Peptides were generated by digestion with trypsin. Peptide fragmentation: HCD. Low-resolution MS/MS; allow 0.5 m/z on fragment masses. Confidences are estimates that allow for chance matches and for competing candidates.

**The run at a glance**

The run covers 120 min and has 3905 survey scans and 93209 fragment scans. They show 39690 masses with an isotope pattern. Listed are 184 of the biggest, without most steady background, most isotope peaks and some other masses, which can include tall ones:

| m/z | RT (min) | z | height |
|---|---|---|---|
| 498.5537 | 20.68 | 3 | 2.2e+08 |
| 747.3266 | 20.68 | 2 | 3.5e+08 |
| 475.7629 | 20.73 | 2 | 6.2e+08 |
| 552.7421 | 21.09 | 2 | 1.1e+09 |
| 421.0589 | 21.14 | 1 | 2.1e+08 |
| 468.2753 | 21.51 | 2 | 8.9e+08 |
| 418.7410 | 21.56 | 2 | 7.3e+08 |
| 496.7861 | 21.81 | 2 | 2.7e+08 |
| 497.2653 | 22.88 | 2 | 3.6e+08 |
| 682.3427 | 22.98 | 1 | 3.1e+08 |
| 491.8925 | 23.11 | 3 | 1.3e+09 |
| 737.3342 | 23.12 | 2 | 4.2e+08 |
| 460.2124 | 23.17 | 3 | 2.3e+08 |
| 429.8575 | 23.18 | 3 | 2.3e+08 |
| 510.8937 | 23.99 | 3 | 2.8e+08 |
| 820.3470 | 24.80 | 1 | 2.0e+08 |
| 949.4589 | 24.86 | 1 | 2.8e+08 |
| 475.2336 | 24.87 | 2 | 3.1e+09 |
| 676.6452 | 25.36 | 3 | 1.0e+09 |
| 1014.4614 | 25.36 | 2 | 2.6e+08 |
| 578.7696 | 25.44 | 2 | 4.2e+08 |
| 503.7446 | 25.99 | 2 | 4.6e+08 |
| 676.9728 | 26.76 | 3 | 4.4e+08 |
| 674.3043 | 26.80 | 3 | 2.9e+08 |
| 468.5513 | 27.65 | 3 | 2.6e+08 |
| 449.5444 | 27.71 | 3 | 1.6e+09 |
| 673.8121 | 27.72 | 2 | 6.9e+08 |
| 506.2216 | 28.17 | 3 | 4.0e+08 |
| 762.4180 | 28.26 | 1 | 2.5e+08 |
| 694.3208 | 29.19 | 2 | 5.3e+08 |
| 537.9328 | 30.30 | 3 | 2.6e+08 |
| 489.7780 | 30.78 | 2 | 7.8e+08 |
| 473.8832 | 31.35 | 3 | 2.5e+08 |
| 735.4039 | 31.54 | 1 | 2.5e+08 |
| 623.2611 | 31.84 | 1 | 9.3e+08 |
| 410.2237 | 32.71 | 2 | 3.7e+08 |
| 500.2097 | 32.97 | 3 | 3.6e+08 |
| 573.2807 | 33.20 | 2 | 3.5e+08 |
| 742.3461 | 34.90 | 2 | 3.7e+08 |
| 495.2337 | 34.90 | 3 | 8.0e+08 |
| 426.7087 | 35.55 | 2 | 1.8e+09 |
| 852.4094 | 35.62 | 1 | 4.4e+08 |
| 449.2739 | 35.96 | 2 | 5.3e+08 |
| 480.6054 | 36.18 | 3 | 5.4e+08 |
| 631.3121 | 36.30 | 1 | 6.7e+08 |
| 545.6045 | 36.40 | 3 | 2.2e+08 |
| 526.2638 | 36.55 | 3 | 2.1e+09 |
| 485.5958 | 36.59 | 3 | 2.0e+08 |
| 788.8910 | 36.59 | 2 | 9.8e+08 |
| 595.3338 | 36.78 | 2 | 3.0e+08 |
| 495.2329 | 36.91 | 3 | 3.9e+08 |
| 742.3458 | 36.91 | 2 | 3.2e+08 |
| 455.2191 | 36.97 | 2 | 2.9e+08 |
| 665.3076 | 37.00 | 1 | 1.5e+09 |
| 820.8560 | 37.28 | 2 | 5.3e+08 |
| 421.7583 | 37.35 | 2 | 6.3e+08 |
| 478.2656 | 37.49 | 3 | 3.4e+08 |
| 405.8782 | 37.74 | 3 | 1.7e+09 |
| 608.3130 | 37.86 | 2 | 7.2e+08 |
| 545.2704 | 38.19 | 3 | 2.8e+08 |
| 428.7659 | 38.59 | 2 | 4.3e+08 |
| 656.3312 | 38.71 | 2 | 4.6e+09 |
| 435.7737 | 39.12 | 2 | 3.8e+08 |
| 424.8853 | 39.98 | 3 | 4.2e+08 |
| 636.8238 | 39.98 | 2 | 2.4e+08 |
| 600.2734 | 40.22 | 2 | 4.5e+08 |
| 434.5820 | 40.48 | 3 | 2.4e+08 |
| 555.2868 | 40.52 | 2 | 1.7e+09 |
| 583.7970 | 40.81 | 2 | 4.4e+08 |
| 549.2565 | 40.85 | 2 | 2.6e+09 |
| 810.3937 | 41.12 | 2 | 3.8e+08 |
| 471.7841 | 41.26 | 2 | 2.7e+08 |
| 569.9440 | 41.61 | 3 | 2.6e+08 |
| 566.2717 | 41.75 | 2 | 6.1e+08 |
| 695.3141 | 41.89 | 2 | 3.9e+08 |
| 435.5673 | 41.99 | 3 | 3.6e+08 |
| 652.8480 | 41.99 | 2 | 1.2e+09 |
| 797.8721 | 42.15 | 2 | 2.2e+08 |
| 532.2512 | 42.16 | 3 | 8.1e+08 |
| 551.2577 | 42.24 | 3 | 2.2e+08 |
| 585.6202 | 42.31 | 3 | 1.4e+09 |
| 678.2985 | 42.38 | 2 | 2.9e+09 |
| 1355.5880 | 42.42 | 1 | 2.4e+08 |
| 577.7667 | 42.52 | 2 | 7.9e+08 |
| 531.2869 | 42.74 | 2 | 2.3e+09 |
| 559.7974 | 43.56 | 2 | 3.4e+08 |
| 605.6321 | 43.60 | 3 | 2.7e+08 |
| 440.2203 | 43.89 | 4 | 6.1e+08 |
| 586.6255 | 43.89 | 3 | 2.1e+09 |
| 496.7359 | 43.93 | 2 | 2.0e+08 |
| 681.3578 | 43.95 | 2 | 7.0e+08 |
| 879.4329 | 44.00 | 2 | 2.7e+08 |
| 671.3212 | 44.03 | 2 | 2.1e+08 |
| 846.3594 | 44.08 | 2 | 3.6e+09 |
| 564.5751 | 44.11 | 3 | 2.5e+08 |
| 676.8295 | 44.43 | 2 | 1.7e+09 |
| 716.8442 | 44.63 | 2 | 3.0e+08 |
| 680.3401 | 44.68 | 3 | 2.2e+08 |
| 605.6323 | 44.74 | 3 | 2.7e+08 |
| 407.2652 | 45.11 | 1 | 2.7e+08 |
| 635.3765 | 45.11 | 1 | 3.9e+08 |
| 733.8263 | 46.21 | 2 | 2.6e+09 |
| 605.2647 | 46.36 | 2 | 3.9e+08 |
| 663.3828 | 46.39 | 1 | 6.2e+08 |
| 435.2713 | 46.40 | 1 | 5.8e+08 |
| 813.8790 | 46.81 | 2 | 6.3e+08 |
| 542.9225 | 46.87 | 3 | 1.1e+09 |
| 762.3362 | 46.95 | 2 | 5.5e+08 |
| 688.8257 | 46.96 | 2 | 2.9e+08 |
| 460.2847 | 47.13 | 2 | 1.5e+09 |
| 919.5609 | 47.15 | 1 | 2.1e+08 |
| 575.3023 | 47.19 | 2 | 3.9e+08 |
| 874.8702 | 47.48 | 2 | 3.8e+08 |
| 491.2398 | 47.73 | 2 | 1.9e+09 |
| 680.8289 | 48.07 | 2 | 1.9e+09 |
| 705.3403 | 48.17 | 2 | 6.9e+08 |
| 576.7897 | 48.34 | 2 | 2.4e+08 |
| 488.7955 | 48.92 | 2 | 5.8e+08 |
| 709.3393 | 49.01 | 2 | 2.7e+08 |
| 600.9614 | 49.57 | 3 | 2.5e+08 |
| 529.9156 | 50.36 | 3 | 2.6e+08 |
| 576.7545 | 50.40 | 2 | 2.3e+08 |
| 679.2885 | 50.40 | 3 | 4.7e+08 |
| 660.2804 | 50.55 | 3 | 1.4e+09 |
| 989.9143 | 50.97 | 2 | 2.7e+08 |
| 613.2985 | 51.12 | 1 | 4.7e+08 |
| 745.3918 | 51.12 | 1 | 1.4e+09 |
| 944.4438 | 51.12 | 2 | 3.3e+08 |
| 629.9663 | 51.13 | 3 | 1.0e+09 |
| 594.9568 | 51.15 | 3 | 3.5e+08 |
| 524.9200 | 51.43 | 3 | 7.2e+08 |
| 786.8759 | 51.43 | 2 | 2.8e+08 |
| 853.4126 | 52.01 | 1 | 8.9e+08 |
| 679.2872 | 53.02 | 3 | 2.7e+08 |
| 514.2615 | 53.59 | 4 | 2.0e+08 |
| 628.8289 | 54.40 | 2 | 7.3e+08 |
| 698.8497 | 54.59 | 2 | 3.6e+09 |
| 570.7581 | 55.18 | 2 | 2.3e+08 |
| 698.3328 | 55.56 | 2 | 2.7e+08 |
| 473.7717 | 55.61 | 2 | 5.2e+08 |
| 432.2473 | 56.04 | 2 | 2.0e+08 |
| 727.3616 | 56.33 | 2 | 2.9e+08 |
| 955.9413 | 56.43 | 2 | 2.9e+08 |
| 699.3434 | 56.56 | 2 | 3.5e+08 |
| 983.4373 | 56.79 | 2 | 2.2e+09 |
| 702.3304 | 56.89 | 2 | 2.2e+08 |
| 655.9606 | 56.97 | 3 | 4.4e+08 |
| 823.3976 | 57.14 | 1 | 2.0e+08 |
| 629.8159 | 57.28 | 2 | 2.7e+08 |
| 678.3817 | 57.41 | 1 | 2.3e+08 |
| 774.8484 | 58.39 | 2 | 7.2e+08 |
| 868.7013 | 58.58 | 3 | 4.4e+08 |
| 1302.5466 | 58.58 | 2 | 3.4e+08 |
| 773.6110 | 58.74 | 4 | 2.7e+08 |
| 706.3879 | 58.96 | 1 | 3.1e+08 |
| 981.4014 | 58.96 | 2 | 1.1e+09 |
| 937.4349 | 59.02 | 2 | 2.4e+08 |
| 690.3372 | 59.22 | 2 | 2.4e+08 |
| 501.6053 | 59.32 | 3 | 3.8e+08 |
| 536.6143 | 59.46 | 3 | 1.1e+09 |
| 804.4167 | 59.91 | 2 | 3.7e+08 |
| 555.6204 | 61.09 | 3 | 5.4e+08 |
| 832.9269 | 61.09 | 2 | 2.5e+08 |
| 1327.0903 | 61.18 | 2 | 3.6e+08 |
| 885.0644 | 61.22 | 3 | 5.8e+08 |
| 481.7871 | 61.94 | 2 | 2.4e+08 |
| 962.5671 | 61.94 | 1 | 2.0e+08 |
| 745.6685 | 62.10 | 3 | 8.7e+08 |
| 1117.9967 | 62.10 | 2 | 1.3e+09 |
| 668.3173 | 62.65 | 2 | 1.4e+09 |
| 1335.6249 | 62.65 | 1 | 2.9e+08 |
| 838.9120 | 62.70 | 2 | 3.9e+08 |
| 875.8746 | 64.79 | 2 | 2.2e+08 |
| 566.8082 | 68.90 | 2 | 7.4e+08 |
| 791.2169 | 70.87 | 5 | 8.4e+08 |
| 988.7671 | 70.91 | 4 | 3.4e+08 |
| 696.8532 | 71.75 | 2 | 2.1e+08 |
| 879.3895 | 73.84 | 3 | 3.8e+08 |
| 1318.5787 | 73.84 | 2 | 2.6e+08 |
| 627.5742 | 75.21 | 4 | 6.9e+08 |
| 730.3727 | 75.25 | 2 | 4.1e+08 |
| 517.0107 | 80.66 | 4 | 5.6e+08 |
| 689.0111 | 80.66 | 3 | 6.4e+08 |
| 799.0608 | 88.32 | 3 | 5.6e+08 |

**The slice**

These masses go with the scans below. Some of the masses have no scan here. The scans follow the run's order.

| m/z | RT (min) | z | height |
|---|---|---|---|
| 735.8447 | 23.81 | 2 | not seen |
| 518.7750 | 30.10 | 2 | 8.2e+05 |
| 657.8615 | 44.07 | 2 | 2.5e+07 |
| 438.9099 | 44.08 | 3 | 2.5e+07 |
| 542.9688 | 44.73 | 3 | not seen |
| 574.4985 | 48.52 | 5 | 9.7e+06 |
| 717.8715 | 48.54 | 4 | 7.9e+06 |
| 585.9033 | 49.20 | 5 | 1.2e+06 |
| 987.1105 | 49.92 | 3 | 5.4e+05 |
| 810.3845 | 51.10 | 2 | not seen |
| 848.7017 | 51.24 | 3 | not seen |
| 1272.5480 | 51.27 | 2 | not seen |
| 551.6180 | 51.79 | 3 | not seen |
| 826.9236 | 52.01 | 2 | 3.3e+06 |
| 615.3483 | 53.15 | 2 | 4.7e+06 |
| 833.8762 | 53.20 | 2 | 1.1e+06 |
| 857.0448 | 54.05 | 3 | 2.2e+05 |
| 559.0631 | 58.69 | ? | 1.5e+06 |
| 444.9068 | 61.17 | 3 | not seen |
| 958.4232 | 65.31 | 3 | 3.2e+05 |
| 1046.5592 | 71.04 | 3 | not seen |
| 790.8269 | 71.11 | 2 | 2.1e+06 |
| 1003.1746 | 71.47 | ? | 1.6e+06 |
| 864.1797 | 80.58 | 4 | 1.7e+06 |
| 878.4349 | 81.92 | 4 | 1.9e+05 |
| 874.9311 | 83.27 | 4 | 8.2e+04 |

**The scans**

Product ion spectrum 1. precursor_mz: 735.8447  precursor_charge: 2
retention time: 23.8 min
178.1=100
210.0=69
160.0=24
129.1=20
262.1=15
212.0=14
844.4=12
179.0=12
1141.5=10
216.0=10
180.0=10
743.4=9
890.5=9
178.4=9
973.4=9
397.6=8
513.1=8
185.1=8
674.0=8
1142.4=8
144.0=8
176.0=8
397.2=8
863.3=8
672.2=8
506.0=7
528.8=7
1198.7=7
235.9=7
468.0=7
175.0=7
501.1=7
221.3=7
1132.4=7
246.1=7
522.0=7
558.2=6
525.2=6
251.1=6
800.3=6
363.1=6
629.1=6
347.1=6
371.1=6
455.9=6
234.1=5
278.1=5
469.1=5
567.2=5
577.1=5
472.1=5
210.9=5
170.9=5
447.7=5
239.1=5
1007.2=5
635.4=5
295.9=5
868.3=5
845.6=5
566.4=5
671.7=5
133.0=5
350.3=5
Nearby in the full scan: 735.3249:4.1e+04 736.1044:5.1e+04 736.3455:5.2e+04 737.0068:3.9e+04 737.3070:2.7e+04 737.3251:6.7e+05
Assignments:
* 175.0 = y1
* 216.0 = b2
* 513.1 = y4-17
* 672.2 = y6
* 743.4 = y7
* 844.4 = y8
* 845.6 = y8 isotope
* 973.4 = y9
* 1141.5 = y11
* 1142.4 = y11 isotope
* 1198.7 = y12
Best match: SQGGPAETAAAPEER (confidence 90%)

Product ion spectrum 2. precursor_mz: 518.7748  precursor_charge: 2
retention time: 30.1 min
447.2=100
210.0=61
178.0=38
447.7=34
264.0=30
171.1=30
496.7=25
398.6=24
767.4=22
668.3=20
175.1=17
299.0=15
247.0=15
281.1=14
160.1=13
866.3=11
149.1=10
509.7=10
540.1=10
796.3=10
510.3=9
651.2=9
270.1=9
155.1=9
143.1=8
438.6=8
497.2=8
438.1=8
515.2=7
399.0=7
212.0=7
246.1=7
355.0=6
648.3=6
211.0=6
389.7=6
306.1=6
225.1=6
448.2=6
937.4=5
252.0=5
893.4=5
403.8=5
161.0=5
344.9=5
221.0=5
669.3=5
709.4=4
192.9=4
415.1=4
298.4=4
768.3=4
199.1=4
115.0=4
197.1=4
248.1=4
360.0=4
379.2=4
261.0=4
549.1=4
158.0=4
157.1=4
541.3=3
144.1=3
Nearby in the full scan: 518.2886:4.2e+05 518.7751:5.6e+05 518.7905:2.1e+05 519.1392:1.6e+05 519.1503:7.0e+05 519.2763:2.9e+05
Assignments:
* 143.1 = a2
* 157.1 = y1-18
* 158.0 = y1-17
* 171.1 = b2
* 175.1 = y1
* 270.1 = b3
* 497.2 = b5
* 509.7 = parent-18^2
* 540.1 = y4
* 541.3 = y4 isotope
* 651.2 = y5-17
* 668.3 = y5
* 669.3 = y5 isotope
* 767.4 = y6
* 768.3 = y6 isotope
* 866.3 = y7
* 937.4 = y8
Best match: VAVVQYSDR (confidence 95%)

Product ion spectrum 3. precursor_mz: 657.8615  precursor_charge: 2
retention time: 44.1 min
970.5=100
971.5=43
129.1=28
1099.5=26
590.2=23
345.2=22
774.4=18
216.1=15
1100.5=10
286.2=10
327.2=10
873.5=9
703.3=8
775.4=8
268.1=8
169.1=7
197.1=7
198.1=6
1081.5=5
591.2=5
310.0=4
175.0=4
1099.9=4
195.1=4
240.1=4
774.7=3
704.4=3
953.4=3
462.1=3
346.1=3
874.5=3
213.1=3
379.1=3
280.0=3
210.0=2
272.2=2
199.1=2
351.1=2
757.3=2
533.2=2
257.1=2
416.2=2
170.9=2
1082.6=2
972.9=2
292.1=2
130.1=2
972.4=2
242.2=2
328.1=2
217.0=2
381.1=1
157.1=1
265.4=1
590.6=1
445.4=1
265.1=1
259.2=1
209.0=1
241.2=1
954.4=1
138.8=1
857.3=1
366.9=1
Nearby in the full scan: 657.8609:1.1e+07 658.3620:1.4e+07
Assignments:
* 175.0 = y1
* 216.1 = b2
* 327.2 = b3-18
* 345.2 = b3
* 462.1 = y3
* 533.2 = y4
* 590.2 = y5
* 703.3 = y6
* 704.4 = y6 isotope
* 757.3 = y7-17
* 774.4 = y7
* 873.5 = y8
* 874.5 = y8 isotope
* 953.4 = y9-17
* 954.4 = y9-17 isotope
* 970.5 = y9
* 971.5 = y9 isotope
* 1081.5 = y10-18
* 1099.5 = y10
Best match: SKEPVALGAWTR (confidence 99%)

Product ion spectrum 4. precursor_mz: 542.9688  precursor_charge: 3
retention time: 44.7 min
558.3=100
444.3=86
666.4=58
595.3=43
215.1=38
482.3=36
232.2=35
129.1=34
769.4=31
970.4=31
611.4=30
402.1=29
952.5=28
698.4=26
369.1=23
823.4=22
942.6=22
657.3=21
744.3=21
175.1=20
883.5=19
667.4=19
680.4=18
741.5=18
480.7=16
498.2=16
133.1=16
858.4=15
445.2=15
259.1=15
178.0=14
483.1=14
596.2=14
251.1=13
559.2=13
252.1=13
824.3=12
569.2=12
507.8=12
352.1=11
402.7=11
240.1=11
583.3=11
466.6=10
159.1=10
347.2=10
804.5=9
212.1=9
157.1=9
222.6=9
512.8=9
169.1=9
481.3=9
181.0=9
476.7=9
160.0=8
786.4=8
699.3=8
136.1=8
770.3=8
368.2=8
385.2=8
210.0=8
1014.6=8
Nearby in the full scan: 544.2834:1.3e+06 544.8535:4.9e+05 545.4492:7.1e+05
Assignments:
* 157.1 = y1-18
* 175.1 = y1
* 222.6 = y4^2
* 259.1 = y2-17
* 347.2 = y3
* 368.2 = b3-17
* 444.3 = y4
* 445.2 = y4 isotope
* 481.3 = b4-17
* 498.2 = b4
* 558.3 = y5
* 559.2 = y5 isotope
* 583.3 = b11-18^2 or a5
* 611.4 = b5
* 657.3 = y6
* 680.4 = b6-18
* 698.4 = b6
* 699.3 = b6 isotope
* 744.3 = y7
* 769.4 = b7
* 770.3 = b7 isotope
* 858.4 = y8
* 883.5 = b8
* 952.5 = b9-18
* 970.4 = b9
Best match: IRDLLSANSVNPATR (confidence 99%)

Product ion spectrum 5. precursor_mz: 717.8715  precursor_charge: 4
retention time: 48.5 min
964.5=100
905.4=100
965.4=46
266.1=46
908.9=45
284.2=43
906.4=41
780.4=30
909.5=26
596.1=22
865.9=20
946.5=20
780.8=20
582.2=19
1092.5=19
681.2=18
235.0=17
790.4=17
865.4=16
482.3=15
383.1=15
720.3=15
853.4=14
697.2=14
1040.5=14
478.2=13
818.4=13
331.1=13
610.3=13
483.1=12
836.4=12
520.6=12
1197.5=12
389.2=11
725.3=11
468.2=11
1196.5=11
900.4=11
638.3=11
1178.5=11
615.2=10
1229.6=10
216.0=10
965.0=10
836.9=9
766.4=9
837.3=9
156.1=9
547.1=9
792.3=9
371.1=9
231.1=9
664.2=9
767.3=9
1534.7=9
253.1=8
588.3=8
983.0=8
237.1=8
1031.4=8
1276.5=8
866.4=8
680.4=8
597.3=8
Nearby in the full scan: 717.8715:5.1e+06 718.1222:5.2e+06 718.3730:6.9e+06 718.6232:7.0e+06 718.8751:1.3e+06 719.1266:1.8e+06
Assignments:
* 266.1 = y2-18
* 284.2 = y2
* 371.1 = b3-18
* 383.1 = y3
* 389.2 = b3
* 482.3 = y4
* 483.1 = y9^2
* 610.3 = y5
* 680.4 = y6-17
* 697.2 = y6
* 780.4 = y14^2
* 790.4 = b7
* 836.9 = y15^2
* 865.9 = y16^2
* 905.4 = b8
* 906.4 = b8 isotope
* 908.9 = y17^2
* 946.5 = y9-18
* 964.5 = y9
* 983.0 = y18^2
* 1040.5 = y19^2
* 1092.5 = y10
* 1178.5 = b11-18
* 1196.5 = b11
* 1229.6 = y11
Best match: KIFTNDADFSGITNDHKPAVSQVVHK (confidence 99%)

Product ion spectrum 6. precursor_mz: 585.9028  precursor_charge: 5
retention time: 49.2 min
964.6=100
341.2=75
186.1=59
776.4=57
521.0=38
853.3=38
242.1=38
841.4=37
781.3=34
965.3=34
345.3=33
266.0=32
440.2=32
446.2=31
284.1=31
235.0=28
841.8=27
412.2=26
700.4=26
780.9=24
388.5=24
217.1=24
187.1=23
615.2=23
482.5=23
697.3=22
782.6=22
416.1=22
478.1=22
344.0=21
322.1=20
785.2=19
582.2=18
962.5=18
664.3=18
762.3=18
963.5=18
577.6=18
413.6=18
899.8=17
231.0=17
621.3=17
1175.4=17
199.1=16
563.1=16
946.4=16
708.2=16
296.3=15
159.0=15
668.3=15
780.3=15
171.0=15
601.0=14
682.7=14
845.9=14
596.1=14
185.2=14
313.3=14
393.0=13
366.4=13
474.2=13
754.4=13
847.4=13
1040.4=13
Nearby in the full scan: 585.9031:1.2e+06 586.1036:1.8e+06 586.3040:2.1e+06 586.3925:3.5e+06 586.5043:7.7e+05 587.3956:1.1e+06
Against scan 5, the neutral mass is about 57.02 Da heavier. Shared peaks include scan 5's y2, y6 and y9. Moved by the same mass: scan 5's b3 to 446.2, b7 to 847.4, b8 to 962.5.
Assignments:
* 186.1 = b1
* 242.1 = y4^2
* 284.1 = y2
* 446.2 = b3
* 521.0 = y14^3
* 577.6 = y16^3
* 697.3 = y6
* 776.4 = b6
* 780.9 = y14^2
* 782.6 = b14-18^2
* 847.4 = b7
* 962.5 = b8
* 964.6 = y9
Best match: (cam)-KIFTNDADFSGITNDHKPAVSQVVHK (confidence 75%); or K(cam)IFTNDADFSGITNDHKPAVSQVVHK (confidence 10%)

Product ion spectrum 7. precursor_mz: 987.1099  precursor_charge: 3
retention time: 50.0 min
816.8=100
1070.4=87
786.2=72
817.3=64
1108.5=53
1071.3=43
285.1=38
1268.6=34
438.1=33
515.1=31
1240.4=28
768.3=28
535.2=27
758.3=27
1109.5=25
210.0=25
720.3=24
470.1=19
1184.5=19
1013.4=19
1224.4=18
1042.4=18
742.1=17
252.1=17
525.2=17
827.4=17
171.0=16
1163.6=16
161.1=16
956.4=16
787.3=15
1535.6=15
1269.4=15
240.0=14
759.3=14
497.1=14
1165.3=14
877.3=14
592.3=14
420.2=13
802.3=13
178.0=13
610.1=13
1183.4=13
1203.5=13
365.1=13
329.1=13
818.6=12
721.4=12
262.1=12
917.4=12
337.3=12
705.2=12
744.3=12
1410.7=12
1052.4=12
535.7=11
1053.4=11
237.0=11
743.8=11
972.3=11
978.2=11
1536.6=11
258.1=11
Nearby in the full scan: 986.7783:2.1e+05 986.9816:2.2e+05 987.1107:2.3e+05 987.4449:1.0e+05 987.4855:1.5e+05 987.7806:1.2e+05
Assignments: none
Best match: unknown

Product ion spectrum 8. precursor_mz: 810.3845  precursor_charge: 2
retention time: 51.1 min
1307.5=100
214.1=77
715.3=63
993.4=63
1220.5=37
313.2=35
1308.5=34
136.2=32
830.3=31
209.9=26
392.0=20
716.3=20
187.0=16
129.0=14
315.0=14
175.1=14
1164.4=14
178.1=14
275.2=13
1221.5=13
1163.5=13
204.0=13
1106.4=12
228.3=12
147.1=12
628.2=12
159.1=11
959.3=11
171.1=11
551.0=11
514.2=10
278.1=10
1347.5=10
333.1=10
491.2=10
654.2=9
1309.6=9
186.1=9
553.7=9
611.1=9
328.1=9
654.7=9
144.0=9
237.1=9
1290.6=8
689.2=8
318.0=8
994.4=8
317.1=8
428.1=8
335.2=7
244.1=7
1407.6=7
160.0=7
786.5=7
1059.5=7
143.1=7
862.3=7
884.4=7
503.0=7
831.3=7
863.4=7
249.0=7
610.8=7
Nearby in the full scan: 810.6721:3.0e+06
Assignments:
* 136.2 = Imm-Y
* 175.1 = y1
* 186.1 = a2
* 214.1 = b2
* 313.2 = b3
* 317.1 = y2-18
* 318.0 = y2-17
* 335.2 = y2
* 392.0 = y3
* 491.2 = y4
* 514.2 = b6
* 553.7 = y9^2
* 610.8 = y11^2
* 628.2 = y5
* 654.2 = y12^2
* 715.3 = y6
* 716.3 = y6 isotope
* 830.3 = y7
* 831.3 = y7 isotope
* 993.4 = y8
* 994.4 = y8 isotope
* 1106.4 = y9
* 1163.5 = y10
* 1220.5 = y11
* 1221.5 = y11 isotope
* 1290.6 = y12-17
* 1307.5 = y12
* 1308.5 = y12 isotope
Best match: (carb)-GLVSGGLYDSHVGC(cam)R (confidence 90%)

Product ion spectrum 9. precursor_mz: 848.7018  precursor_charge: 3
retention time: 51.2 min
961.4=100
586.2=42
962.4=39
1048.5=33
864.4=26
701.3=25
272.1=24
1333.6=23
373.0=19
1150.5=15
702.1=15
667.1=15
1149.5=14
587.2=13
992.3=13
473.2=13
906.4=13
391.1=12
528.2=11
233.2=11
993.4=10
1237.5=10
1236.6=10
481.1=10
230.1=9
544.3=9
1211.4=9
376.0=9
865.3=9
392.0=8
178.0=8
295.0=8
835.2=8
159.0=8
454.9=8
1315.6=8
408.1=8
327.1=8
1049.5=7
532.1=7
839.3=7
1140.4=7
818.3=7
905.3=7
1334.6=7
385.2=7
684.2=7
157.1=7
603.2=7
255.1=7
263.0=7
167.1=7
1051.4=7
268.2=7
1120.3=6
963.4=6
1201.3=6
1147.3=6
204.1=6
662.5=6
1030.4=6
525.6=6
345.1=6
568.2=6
Assignments:
* 157.1 = y1-18
* 159.0 = b2
* 255.1 = y2-17
* 272.1 = y2 or b3
* 385.2 = b4
* 473.2 = y4
* 481.1 = y8^2
* 532.1 = b5
* 568.2 = y5-18
* 586.2 = y5
* 587.2 = y5 isotope
* 667.1 = y12^2
* 684.2 = y6-17
* 701.3 = y6
* 839.3 = b7
* 864.4 = y7
* 865.3 = y7 isotope
* 961.4 = y8
* 962.4 = y8 isotope
* 1030.4 = y9-18
* 1048.5 = y9
* 1049.5 = y9 isotope
* 1051.4 = b9
* 1149.5 = y10
* 1211.4 = b10
* 1236.6 = y11
* 1315.6 = y12-18
* 1333.6 = y12
* 1334.6 = y12 isotope
Best match: SAIIM(ox)M(ox)C(cam)PDC(cam)PSTSPYDLSNPR (confidence 99%)

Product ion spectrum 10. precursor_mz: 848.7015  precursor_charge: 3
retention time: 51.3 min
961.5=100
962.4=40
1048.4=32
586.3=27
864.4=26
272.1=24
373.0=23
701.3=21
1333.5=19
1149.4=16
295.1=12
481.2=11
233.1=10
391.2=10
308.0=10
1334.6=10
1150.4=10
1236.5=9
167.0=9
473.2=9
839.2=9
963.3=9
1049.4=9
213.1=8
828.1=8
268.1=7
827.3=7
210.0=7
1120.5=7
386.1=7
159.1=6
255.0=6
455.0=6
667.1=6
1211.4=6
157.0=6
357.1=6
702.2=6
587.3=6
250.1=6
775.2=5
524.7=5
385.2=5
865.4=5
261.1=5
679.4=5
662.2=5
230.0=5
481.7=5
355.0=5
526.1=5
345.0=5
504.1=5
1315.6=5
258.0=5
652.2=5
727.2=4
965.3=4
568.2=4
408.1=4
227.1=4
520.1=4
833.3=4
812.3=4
Same precursor as scan 9 and at about the same time. Recurring here: that scan's y6, y7, y8, y8^2, y9, y10, y11 and y12.
Assignments:
* 157.0 = y1-18
* 159.1 = b2
* 272.1 = y2 or b3
* 385.2 = b4
* 386.1 = y3
* 473.2 = y4
* 481.2 = y8^2
* 524.7 = y9^2
* 568.2 = y5-18
* 586.3 = y5
* 587.3 = y5 isotope
* 679.4 = b6
* 701.3 = y6
* 702.2 = y6 isotope
* 839.2 = b7
* 864.4 = y7
* 865.4 = y7 isotope
* 961.5 = y8
* 962.4 = y8 isotope
* 1048.4 = y9
* 1049.4 = y9 isotope
* 1149.4 = y10
* 1150.4 = y10 isotope
* 1211.4 = b10
* 1236.5 = y11
* 1315.6 = y12-18
* 1333.5 = y12
* 1334.6 = y12 isotope
Best match: SAIIM(ox)M(ox)C(cam)PDC(cam)PSTSPYDLSNPR (confidence 99%)

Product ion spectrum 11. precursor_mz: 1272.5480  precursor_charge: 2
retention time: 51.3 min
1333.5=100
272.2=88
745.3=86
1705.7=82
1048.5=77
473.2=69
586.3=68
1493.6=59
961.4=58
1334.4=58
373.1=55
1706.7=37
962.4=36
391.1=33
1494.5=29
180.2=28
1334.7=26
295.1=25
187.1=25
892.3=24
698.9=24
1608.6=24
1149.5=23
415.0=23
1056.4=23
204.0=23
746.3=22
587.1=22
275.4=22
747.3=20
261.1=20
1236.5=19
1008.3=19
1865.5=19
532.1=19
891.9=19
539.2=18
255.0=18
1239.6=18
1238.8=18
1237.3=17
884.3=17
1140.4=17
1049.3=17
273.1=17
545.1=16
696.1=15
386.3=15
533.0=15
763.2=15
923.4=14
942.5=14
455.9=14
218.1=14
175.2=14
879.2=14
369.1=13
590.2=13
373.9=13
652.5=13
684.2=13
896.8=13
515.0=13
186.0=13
Same neutral mass as scan 10, at another charge and at about the same time. Shared peaks include that scan's y3, y4, y5, y8, y9, y10, y11 and y12.
Assignments:
* 175.2 = y1
* 255.0 = y2-17 or b3-17
* 272.2 = y2 or b3
* 369.1 = y3-17
* 386.3 = y3
* 473.2 = y4
* 532.1 = b5
* 586.3 = y5
* 587.1 = y5 isotope
* 684.2 = y6-17
* 961.4 = y8
* 962.4 = y8 isotope
* 1048.5 = y9
* 1049.3 = y9 isotope
* 1149.5 = y10
* 1236.5 = y11
* 1333.5 = y12
* 1334.4 = y12 isotope
* 1493.6 = y13
* 1494.5 = y13 isotope
* 1608.6 = y14
* 1705.7 = y15
* 1706.7 = y15 isotope
Best match: SAIIM(ox)M(ox)C(cam)PDC(cam)PSTSPYDLSNPR (confidence 99%)

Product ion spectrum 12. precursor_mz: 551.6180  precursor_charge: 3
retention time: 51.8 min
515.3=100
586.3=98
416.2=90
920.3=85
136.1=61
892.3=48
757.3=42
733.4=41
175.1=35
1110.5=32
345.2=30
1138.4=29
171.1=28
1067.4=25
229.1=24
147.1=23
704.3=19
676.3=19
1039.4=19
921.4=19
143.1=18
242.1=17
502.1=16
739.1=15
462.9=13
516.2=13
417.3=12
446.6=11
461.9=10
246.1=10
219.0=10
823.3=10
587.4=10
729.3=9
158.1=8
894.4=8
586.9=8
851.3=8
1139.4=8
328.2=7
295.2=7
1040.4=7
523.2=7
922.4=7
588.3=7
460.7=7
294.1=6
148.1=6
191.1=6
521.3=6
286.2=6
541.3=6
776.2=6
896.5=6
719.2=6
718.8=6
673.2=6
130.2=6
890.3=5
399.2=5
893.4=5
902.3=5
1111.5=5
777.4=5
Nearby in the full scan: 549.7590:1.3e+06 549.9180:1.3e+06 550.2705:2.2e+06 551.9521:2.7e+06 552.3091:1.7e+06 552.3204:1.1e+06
Assignments:
* 136.1 = Imm-Y
* 158.1 = y1-17
* 175.1 = y1
* 229.1 = y2-17
* 246.1 = y2
* 345.2 = y3
* 399.2 = y4-17
* 416.2 = y4
* 417.3 = y4 isotope
* 460.7 = b8^2
* 502.1 = b4
* 515.3 = y5
* 516.2 = y5 isotope
* 586.3 = y6
* 704.3 = b13^2
* 718.8 = y13^2
* 733.4 = y7
* 757.3 = b7
* 776.2 = y14^2
* 896.5 = y8
* 902.3 = b8-18
* 920.3 = b8
* 921.4 = b8 isotope
* 1067.4 = b9
* 1138.4 = b10
* 1139.4 = b10 isotope
Best match: TDERPASYFAVAVAR (confidence 99%)

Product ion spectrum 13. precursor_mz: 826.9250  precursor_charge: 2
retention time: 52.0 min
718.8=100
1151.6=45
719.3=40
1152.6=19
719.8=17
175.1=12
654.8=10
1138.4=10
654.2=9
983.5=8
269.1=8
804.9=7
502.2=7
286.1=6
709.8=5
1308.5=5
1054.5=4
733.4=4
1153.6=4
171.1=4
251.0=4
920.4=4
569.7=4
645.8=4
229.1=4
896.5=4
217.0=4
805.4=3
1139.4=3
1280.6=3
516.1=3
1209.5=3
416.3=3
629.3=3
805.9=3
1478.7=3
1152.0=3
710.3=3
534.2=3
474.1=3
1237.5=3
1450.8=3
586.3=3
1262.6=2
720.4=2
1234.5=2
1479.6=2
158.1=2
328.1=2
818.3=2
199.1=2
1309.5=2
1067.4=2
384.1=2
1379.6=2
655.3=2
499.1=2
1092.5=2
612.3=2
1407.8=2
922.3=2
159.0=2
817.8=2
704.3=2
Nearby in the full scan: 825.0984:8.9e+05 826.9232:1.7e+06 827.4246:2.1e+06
Same neutral mass as scan 12, in a different charge state and at about the same time. Shared peaks include that scan's b9, b10, y1, y4, y6, y7, y8 and y13^2.
Assignments:
* 158.1 = y1-17
* 175.1 = y1
* 199.1 = b2-18
* 217.0 = b2
* 229.1 = y2-17
* 416.3 = y4
* 474.1 = a4
* 502.2 = b4
* 586.3 = y6
* 654.2 = y12^2
* 718.8 = y13^2
* 733.4 = y7
* 896.5 = y8
* 920.4 = b8
* 983.5 = y9
* 1054.5 = y10
* 1067.4 = b9
* 1138.4 = b10
* 1139.4 = b10 isotope
* 1151.6 = y11
* 1209.5 = a11
* 1237.5 = b11
* 1280.6 = a12
* 1308.5 = b12
* 1309.5 = b12 isotope
* 1379.6 = a13
* 1450.8 = a14
* 1478.7 = b14
* 1479.6 = b14 isotope
Best match: TDERPASYFAVAVAR (confidence 99%)

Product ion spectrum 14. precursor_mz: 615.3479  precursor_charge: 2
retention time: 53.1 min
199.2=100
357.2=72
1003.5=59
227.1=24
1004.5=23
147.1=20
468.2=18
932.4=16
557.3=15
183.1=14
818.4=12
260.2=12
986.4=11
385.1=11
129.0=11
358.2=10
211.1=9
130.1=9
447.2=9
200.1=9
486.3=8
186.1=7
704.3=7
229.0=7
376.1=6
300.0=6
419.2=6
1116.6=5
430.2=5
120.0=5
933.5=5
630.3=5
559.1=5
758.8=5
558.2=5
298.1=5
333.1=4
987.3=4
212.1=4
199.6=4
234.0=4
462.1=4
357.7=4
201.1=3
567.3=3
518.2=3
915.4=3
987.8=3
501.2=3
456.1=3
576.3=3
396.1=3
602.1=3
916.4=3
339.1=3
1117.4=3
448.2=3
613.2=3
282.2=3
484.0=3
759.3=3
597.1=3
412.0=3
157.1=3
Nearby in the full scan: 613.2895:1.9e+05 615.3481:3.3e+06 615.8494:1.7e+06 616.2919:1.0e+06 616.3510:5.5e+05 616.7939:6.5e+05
Assignments:
* 120.0 = Imm-F
* 129.0 = y1-18
* 147.1 = y1
* 199.2 = a2
* 227.1 = b2
* 260.2 = y2
* 298.1 = b3
* 339.1 = y3-18
* 357.2 = y3
* 468.2 = y4-18
* 486.3 = y4
* 557.3 = y5
* 558.2 = y5 isotope
* 704.3 = y6
* 818.4 = y7
* 915.4 = y8-17
* 932.4 = y8
* 933.5 = y8 isotope
* 986.4 = y9-17
* 987.3 = y9-17 isotope
* 1003.5 = y9
* 1004.5 = y9 isotope
* 1116.6 = y10
* 1117.4 = y10 isotope
Best match: LIANNFAEPLK (confidence 99%)

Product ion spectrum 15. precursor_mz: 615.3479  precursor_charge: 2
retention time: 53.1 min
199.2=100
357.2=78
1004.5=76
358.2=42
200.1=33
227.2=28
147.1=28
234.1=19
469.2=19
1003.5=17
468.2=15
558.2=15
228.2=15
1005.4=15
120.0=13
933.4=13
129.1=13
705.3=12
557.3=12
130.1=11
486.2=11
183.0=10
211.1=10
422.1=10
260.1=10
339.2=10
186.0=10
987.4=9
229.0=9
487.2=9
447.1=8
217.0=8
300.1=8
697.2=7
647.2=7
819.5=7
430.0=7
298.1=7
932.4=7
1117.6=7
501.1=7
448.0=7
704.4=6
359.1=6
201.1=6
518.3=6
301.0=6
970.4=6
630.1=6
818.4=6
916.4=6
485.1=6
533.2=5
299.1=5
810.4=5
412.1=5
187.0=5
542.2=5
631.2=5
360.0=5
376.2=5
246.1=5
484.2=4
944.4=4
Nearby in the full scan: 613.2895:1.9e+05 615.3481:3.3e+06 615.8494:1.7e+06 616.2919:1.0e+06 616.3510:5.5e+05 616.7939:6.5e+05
The same precursor as scan 14 and at about the same time. Shared peaks include scan 14's y2, y3, y4, y5, y6, y7, y8 and y9.
Assignments:
* 120.0 = Imm-F
* 129.1 = y1-18
* 147.1 = y1
* 199.2 = a2
* 227.2 = b2
* 260.1 = y2
* 298.1 = b3
* 339.2 = y3-18
* 357.2 = y3
* 412.1 = b4
* 468.2 = y4-18
* 469.2 = y4-17
* 486.2 = y4
* 557.3 = y5
* 704.4 = y6
* 818.4 = y7
* 932.4 = y8
* 970.4 = b9
* 1003.5 = y9
Best match: LIANNFAEPLK (confidence 99%)

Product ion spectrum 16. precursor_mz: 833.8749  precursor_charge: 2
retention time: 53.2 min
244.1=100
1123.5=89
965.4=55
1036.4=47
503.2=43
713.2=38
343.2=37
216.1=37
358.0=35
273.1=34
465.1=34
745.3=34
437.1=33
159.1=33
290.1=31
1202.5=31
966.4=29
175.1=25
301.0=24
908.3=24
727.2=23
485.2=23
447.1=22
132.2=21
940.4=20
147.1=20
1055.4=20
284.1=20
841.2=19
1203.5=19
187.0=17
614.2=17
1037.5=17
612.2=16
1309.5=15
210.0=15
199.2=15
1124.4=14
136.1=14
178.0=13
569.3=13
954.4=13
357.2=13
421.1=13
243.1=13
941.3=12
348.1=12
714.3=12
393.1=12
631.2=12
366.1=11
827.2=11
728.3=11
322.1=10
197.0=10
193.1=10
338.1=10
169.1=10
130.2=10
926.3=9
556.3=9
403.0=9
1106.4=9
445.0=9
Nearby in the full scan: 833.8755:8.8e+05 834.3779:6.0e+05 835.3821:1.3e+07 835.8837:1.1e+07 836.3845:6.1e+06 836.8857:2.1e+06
Assignments:
* 136.1 = Imm-Y
* 147.1 = y1
* 159.1 = Imm-W
* 216.1 = a2
* 244.1 = b2
* 343.2 = y3
* 358.0 = b3
* 485.2 = y4-18
* 503.2 = y4
* 614.2 = b5-17 or y5-17
* 631.2 = b5 or y5
* 727.2 = y6-18
* 745.3 = y6
* 908.3 = y7
* 965.4 = y8
* 966.4 = y8 isotope
* 1036.4 = y9
* 1037.5 = y9 isotope
* 1123.5 = y10
* 1124.4 = y10 isotope
* 1309.5 = y11
Best match: GWNWSAGYNQC(cam)PVK (confidence 99%)

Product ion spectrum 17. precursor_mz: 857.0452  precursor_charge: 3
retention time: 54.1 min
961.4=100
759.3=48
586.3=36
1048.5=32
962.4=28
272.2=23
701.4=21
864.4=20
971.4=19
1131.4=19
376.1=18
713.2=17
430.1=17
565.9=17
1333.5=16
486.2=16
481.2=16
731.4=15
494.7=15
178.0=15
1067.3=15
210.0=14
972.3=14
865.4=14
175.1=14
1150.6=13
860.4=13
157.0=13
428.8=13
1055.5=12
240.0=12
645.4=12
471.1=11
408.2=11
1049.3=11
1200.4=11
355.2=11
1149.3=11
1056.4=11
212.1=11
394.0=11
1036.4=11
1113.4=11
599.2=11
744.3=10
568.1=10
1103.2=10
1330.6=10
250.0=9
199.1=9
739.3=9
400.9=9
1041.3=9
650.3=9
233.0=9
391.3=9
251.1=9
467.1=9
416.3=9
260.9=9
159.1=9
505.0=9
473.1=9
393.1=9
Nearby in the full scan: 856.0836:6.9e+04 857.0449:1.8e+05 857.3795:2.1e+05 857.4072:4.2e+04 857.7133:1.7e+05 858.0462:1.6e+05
Assignments:
* 159.1 = b2
* 175.1 = y1
* 272.2 = y2 or b3
* 481.2 = y8^2 or b8^2
* 586.3 = y5
* 701.4 = y6
* 864.4 = y7 or b7
* 961.4 = b8 or y8
* 1048.5 = y9
* 1049.3 = y9 isotope
* 1333.5 = b11
Best match: SAIIM(cam)MC(cam)PDC(cam)PSTSPYDLSNPR (confidence 35%); or SAIIMM(cam)C(cam)PDC(cam)PSTSPYDLSNPR (confidence 25%); or SAIIMMC(cam)PD(cam)C(cam)PSTSPYDLSNPR (confidence 10%)

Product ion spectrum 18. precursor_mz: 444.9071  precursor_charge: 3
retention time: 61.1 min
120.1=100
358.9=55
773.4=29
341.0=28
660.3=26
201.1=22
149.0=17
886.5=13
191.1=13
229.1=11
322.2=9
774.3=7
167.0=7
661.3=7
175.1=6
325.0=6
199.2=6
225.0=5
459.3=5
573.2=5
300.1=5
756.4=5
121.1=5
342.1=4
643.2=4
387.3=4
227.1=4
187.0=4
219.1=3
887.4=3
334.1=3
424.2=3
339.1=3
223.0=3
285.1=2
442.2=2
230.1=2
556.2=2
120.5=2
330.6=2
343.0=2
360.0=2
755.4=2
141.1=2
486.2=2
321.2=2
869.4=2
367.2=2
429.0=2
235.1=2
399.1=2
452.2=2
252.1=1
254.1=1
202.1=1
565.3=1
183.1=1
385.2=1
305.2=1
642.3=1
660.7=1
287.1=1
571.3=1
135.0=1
Assignments:
* 120.1 = Imm-F
* 175.1 = y1
* 191.1 = a2
* 201.1 = b2-18
* 219.1 = b2
* 322.2 = y2
* 330.6 = y5^2
* 334.1 = b3
* 387.3 = y6^2
* 442.2 = y3-17
* 459.3 = y3
* 556.2 = y4-17
* 573.2 = y4
* 643.2 = y5-17
* 660.3 = y5
* 755.4 = y6-18
* 756.4 = y6-17
* 773.4 = y6
* 774.3 = y6 isotope
* 886.5 = y7
* 887.4 = y7 isotope
Best match: FADLLLSNHFR (confidence 99%)

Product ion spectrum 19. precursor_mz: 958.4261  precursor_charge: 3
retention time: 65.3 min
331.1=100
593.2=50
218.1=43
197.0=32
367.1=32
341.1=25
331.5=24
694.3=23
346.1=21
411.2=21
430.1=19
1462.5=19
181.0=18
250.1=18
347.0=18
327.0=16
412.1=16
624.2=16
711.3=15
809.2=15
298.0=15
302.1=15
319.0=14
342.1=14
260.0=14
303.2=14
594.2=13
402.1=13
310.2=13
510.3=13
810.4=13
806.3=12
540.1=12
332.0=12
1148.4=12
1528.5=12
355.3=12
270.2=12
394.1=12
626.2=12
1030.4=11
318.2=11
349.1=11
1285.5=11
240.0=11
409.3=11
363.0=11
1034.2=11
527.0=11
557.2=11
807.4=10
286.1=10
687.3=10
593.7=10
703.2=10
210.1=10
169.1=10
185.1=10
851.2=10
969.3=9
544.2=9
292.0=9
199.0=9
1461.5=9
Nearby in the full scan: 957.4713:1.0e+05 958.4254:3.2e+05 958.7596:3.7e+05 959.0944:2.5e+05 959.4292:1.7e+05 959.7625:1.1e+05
Assignments:
* 218.1 = b2
* 331.1 = b3
* 349.1 = y3-18
* 367.1 = y3
* 430.1 = b4
* 593.2 = y5
* 626.2 = b6
* 694.3 = y6
* 711.3 = a7
* 809.2 = y7
* 1285.5 = y12
* 1528.5 = y14
Best match: C(cam)GLVPVLAENYENEGTGC(cam)TDTPEKGY (confidence 90%)

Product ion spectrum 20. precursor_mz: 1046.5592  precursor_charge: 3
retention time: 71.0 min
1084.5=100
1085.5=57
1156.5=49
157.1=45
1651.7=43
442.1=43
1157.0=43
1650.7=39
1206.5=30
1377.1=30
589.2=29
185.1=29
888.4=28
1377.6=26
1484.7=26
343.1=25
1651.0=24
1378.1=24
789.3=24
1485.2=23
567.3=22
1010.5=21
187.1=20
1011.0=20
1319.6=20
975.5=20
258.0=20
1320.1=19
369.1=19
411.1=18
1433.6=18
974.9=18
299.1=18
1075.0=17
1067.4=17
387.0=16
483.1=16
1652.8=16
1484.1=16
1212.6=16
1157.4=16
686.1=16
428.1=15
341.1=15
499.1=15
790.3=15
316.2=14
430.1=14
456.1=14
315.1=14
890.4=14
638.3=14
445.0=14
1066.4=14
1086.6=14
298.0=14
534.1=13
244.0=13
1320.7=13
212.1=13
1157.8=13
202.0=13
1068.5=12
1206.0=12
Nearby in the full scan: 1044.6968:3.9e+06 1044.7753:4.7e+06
Assignments:
* 244.0 = a3
* 442.1 = y4
* 589.2 = y5
* 789.3 = y7
* 790.3 = y7 isotope
* 888.4 = y8
* 890.4 = y16^2
* 975.5 = y18^2
* 1010.5 = y19^2
* 1075.0 = y20^2
* 1084.5 = y10
* 1085.5 = y10 isotope
* 1156.5 = y21^2
* 1206.5 = y22^2
* 1212.6 = y11
* 1319.6 = y25^2
* 1377.1 = y26^2
* 1433.6 = y27^2
* 1484.7 = y28^2
* 1650.7 = y15
Best match: AVTLDGGLVYEAGLKPNNLKPVVAEFHGTK (confidence 90%)

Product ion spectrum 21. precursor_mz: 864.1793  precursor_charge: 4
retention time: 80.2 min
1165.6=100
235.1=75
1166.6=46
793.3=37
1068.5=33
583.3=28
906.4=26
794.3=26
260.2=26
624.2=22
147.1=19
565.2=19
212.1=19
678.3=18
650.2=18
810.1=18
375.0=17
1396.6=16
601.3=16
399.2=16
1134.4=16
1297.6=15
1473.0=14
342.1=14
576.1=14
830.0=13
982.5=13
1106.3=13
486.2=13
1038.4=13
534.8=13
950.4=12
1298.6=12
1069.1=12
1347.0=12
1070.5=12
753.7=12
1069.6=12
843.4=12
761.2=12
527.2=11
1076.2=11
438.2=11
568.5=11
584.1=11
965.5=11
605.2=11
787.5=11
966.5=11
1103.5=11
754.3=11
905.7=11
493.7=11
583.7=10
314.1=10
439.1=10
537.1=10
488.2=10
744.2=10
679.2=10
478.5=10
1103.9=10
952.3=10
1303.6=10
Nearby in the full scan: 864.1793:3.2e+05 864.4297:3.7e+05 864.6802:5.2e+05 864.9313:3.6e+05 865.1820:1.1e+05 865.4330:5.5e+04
Assignments:
* 147.1 = y1
* 235.1 = b2
* 260.2 = y2
* 314.1 = b3-18
* 486.2 = y8^2
* 488.2 = y4
* 534.8 = y9^2
* 576.1 = b5
* 583.3 = y5-18 or y10^2
* 601.3 = y5
* 605.2 = a6
* 650.2 = b16^3
* 744.2 = b7-17
* 761.2 = b7
* 843.4 = y7
* 965.5 = b16-18^2
* 1068.5 = y9
* 1103.5 = y18^2
* 1106.3 = y28^3
* 1165.6 = y10
* 1166.6 = y10 isotope
* 1347.0 = y22^2
Best match: HPPEDGKPNYLNC(cam)YVYGFHPPQIEIDLLK (confidence 99%)

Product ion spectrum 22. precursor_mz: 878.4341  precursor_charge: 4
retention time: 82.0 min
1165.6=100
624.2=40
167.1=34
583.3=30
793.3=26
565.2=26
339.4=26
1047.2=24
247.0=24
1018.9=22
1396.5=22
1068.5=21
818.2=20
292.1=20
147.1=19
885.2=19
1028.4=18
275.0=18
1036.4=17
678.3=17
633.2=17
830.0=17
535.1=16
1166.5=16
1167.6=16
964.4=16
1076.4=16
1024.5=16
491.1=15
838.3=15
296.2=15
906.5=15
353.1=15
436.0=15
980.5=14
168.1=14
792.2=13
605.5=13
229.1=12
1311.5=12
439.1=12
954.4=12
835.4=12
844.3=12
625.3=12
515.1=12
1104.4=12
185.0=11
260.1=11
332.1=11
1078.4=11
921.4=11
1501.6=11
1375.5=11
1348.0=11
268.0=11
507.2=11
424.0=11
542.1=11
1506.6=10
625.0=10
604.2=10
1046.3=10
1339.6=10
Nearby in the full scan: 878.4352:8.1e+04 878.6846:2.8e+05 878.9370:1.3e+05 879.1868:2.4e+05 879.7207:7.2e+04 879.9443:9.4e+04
Assignments:
* 147.1 = y1
* 167.1 = a1
* 260.1 = y2
* 292.1 = b2
* 515.1 = b9^2
* 583.3 = y10^2 or y5-18
* 633.2 = b5
* 818.2 = b7
* 835.4 = y14^2
* 885.2 = y15^2
* 921.4 = b15^2
* 1046.3 = y17^2
* 1068.5 = y9
* 1165.6 = y10
* 1166.5 = y10 isotope
* 1506.6 = y13
Best match: H(cam)PPEDGKPNYLNC(cam)YVYGFHPPQIEIDLLK (confidence 45%); or (cam)-HPPEDGKPNYLNC(cam)YVYGFHPPQIEIDLLK (confidence 20%)

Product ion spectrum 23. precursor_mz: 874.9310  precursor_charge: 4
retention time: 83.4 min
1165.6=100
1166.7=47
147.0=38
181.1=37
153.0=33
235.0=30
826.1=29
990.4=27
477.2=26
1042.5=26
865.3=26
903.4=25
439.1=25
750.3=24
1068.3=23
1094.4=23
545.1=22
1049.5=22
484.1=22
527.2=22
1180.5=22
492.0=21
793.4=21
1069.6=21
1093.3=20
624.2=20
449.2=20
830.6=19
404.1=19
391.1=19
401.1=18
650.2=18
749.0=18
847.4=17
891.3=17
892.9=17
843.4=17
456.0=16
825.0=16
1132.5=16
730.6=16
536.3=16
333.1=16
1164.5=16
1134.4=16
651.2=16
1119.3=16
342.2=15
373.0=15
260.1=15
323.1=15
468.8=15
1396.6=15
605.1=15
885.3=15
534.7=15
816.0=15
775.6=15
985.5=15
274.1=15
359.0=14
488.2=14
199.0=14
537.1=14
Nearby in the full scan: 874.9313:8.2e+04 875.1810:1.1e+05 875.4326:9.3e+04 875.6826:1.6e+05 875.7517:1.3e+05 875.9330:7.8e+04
Assignments: none
Best match: no confident match

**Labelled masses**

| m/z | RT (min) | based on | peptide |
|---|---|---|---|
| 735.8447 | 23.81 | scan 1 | SQGGPAETAAAPEER |
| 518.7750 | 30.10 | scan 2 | VAVVQYSDR |
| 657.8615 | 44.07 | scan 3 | SKEPVALGAWTR |
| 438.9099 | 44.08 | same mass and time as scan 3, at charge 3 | SKEPVALGAWTR |
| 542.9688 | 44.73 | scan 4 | IRDLLSANSVNPATR |
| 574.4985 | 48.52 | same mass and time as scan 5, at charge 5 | KIFTNDADFSGITNDHKPAVSQVVHK |
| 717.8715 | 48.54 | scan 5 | KIFTNDADFSGITNDHKPAVSQVVHK |
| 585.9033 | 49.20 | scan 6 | (cam)-KIFTNDADFSGITNDHKPAVSQVVHK (site uncertain) |
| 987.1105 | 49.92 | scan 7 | unassigned |
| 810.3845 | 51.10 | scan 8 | (carb)-GLVSGGLYDSHVGC(cam)R |
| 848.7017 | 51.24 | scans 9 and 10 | SAIIM(ox)M(ox)C(cam)PDC(cam)PSTSPYDLSNPR |
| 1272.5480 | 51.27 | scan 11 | SAIIM(ox)M(ox)C(cam)PDC(cam)PSTSPYDLSNPR |
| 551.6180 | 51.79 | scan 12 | TDERPASYFAVAVAR |
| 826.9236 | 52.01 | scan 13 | TDERPASYFAVAVAR |
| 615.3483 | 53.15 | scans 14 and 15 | LIANNFAEPLK |
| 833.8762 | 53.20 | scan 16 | GWNWSAGYNQC(cam)PVK |
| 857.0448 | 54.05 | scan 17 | SAIIM(cam)MC(cam)PDC(cam)PSTSPYDLSNPR (only a guess) |
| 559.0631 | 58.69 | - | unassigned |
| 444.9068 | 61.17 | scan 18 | FADLLLSNHFR |
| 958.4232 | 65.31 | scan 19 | C(cam)GLVPVLAENYENEGTGC(cam)TDTPEKGY |
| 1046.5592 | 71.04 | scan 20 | AVTLDGGLVYEAGLKPNNLKPVVAEFHGTK |
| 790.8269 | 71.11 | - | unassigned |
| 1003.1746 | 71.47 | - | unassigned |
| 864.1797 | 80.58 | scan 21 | HPPEDGKPNYLNC(cam)YVYGFHPPQIEIDLLK |
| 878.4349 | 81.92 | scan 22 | H(cam)PPEDGKPNYLNC(cam)YVYGFHPPQIEIDLLK (only a guess) |
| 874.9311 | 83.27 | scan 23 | unassigned |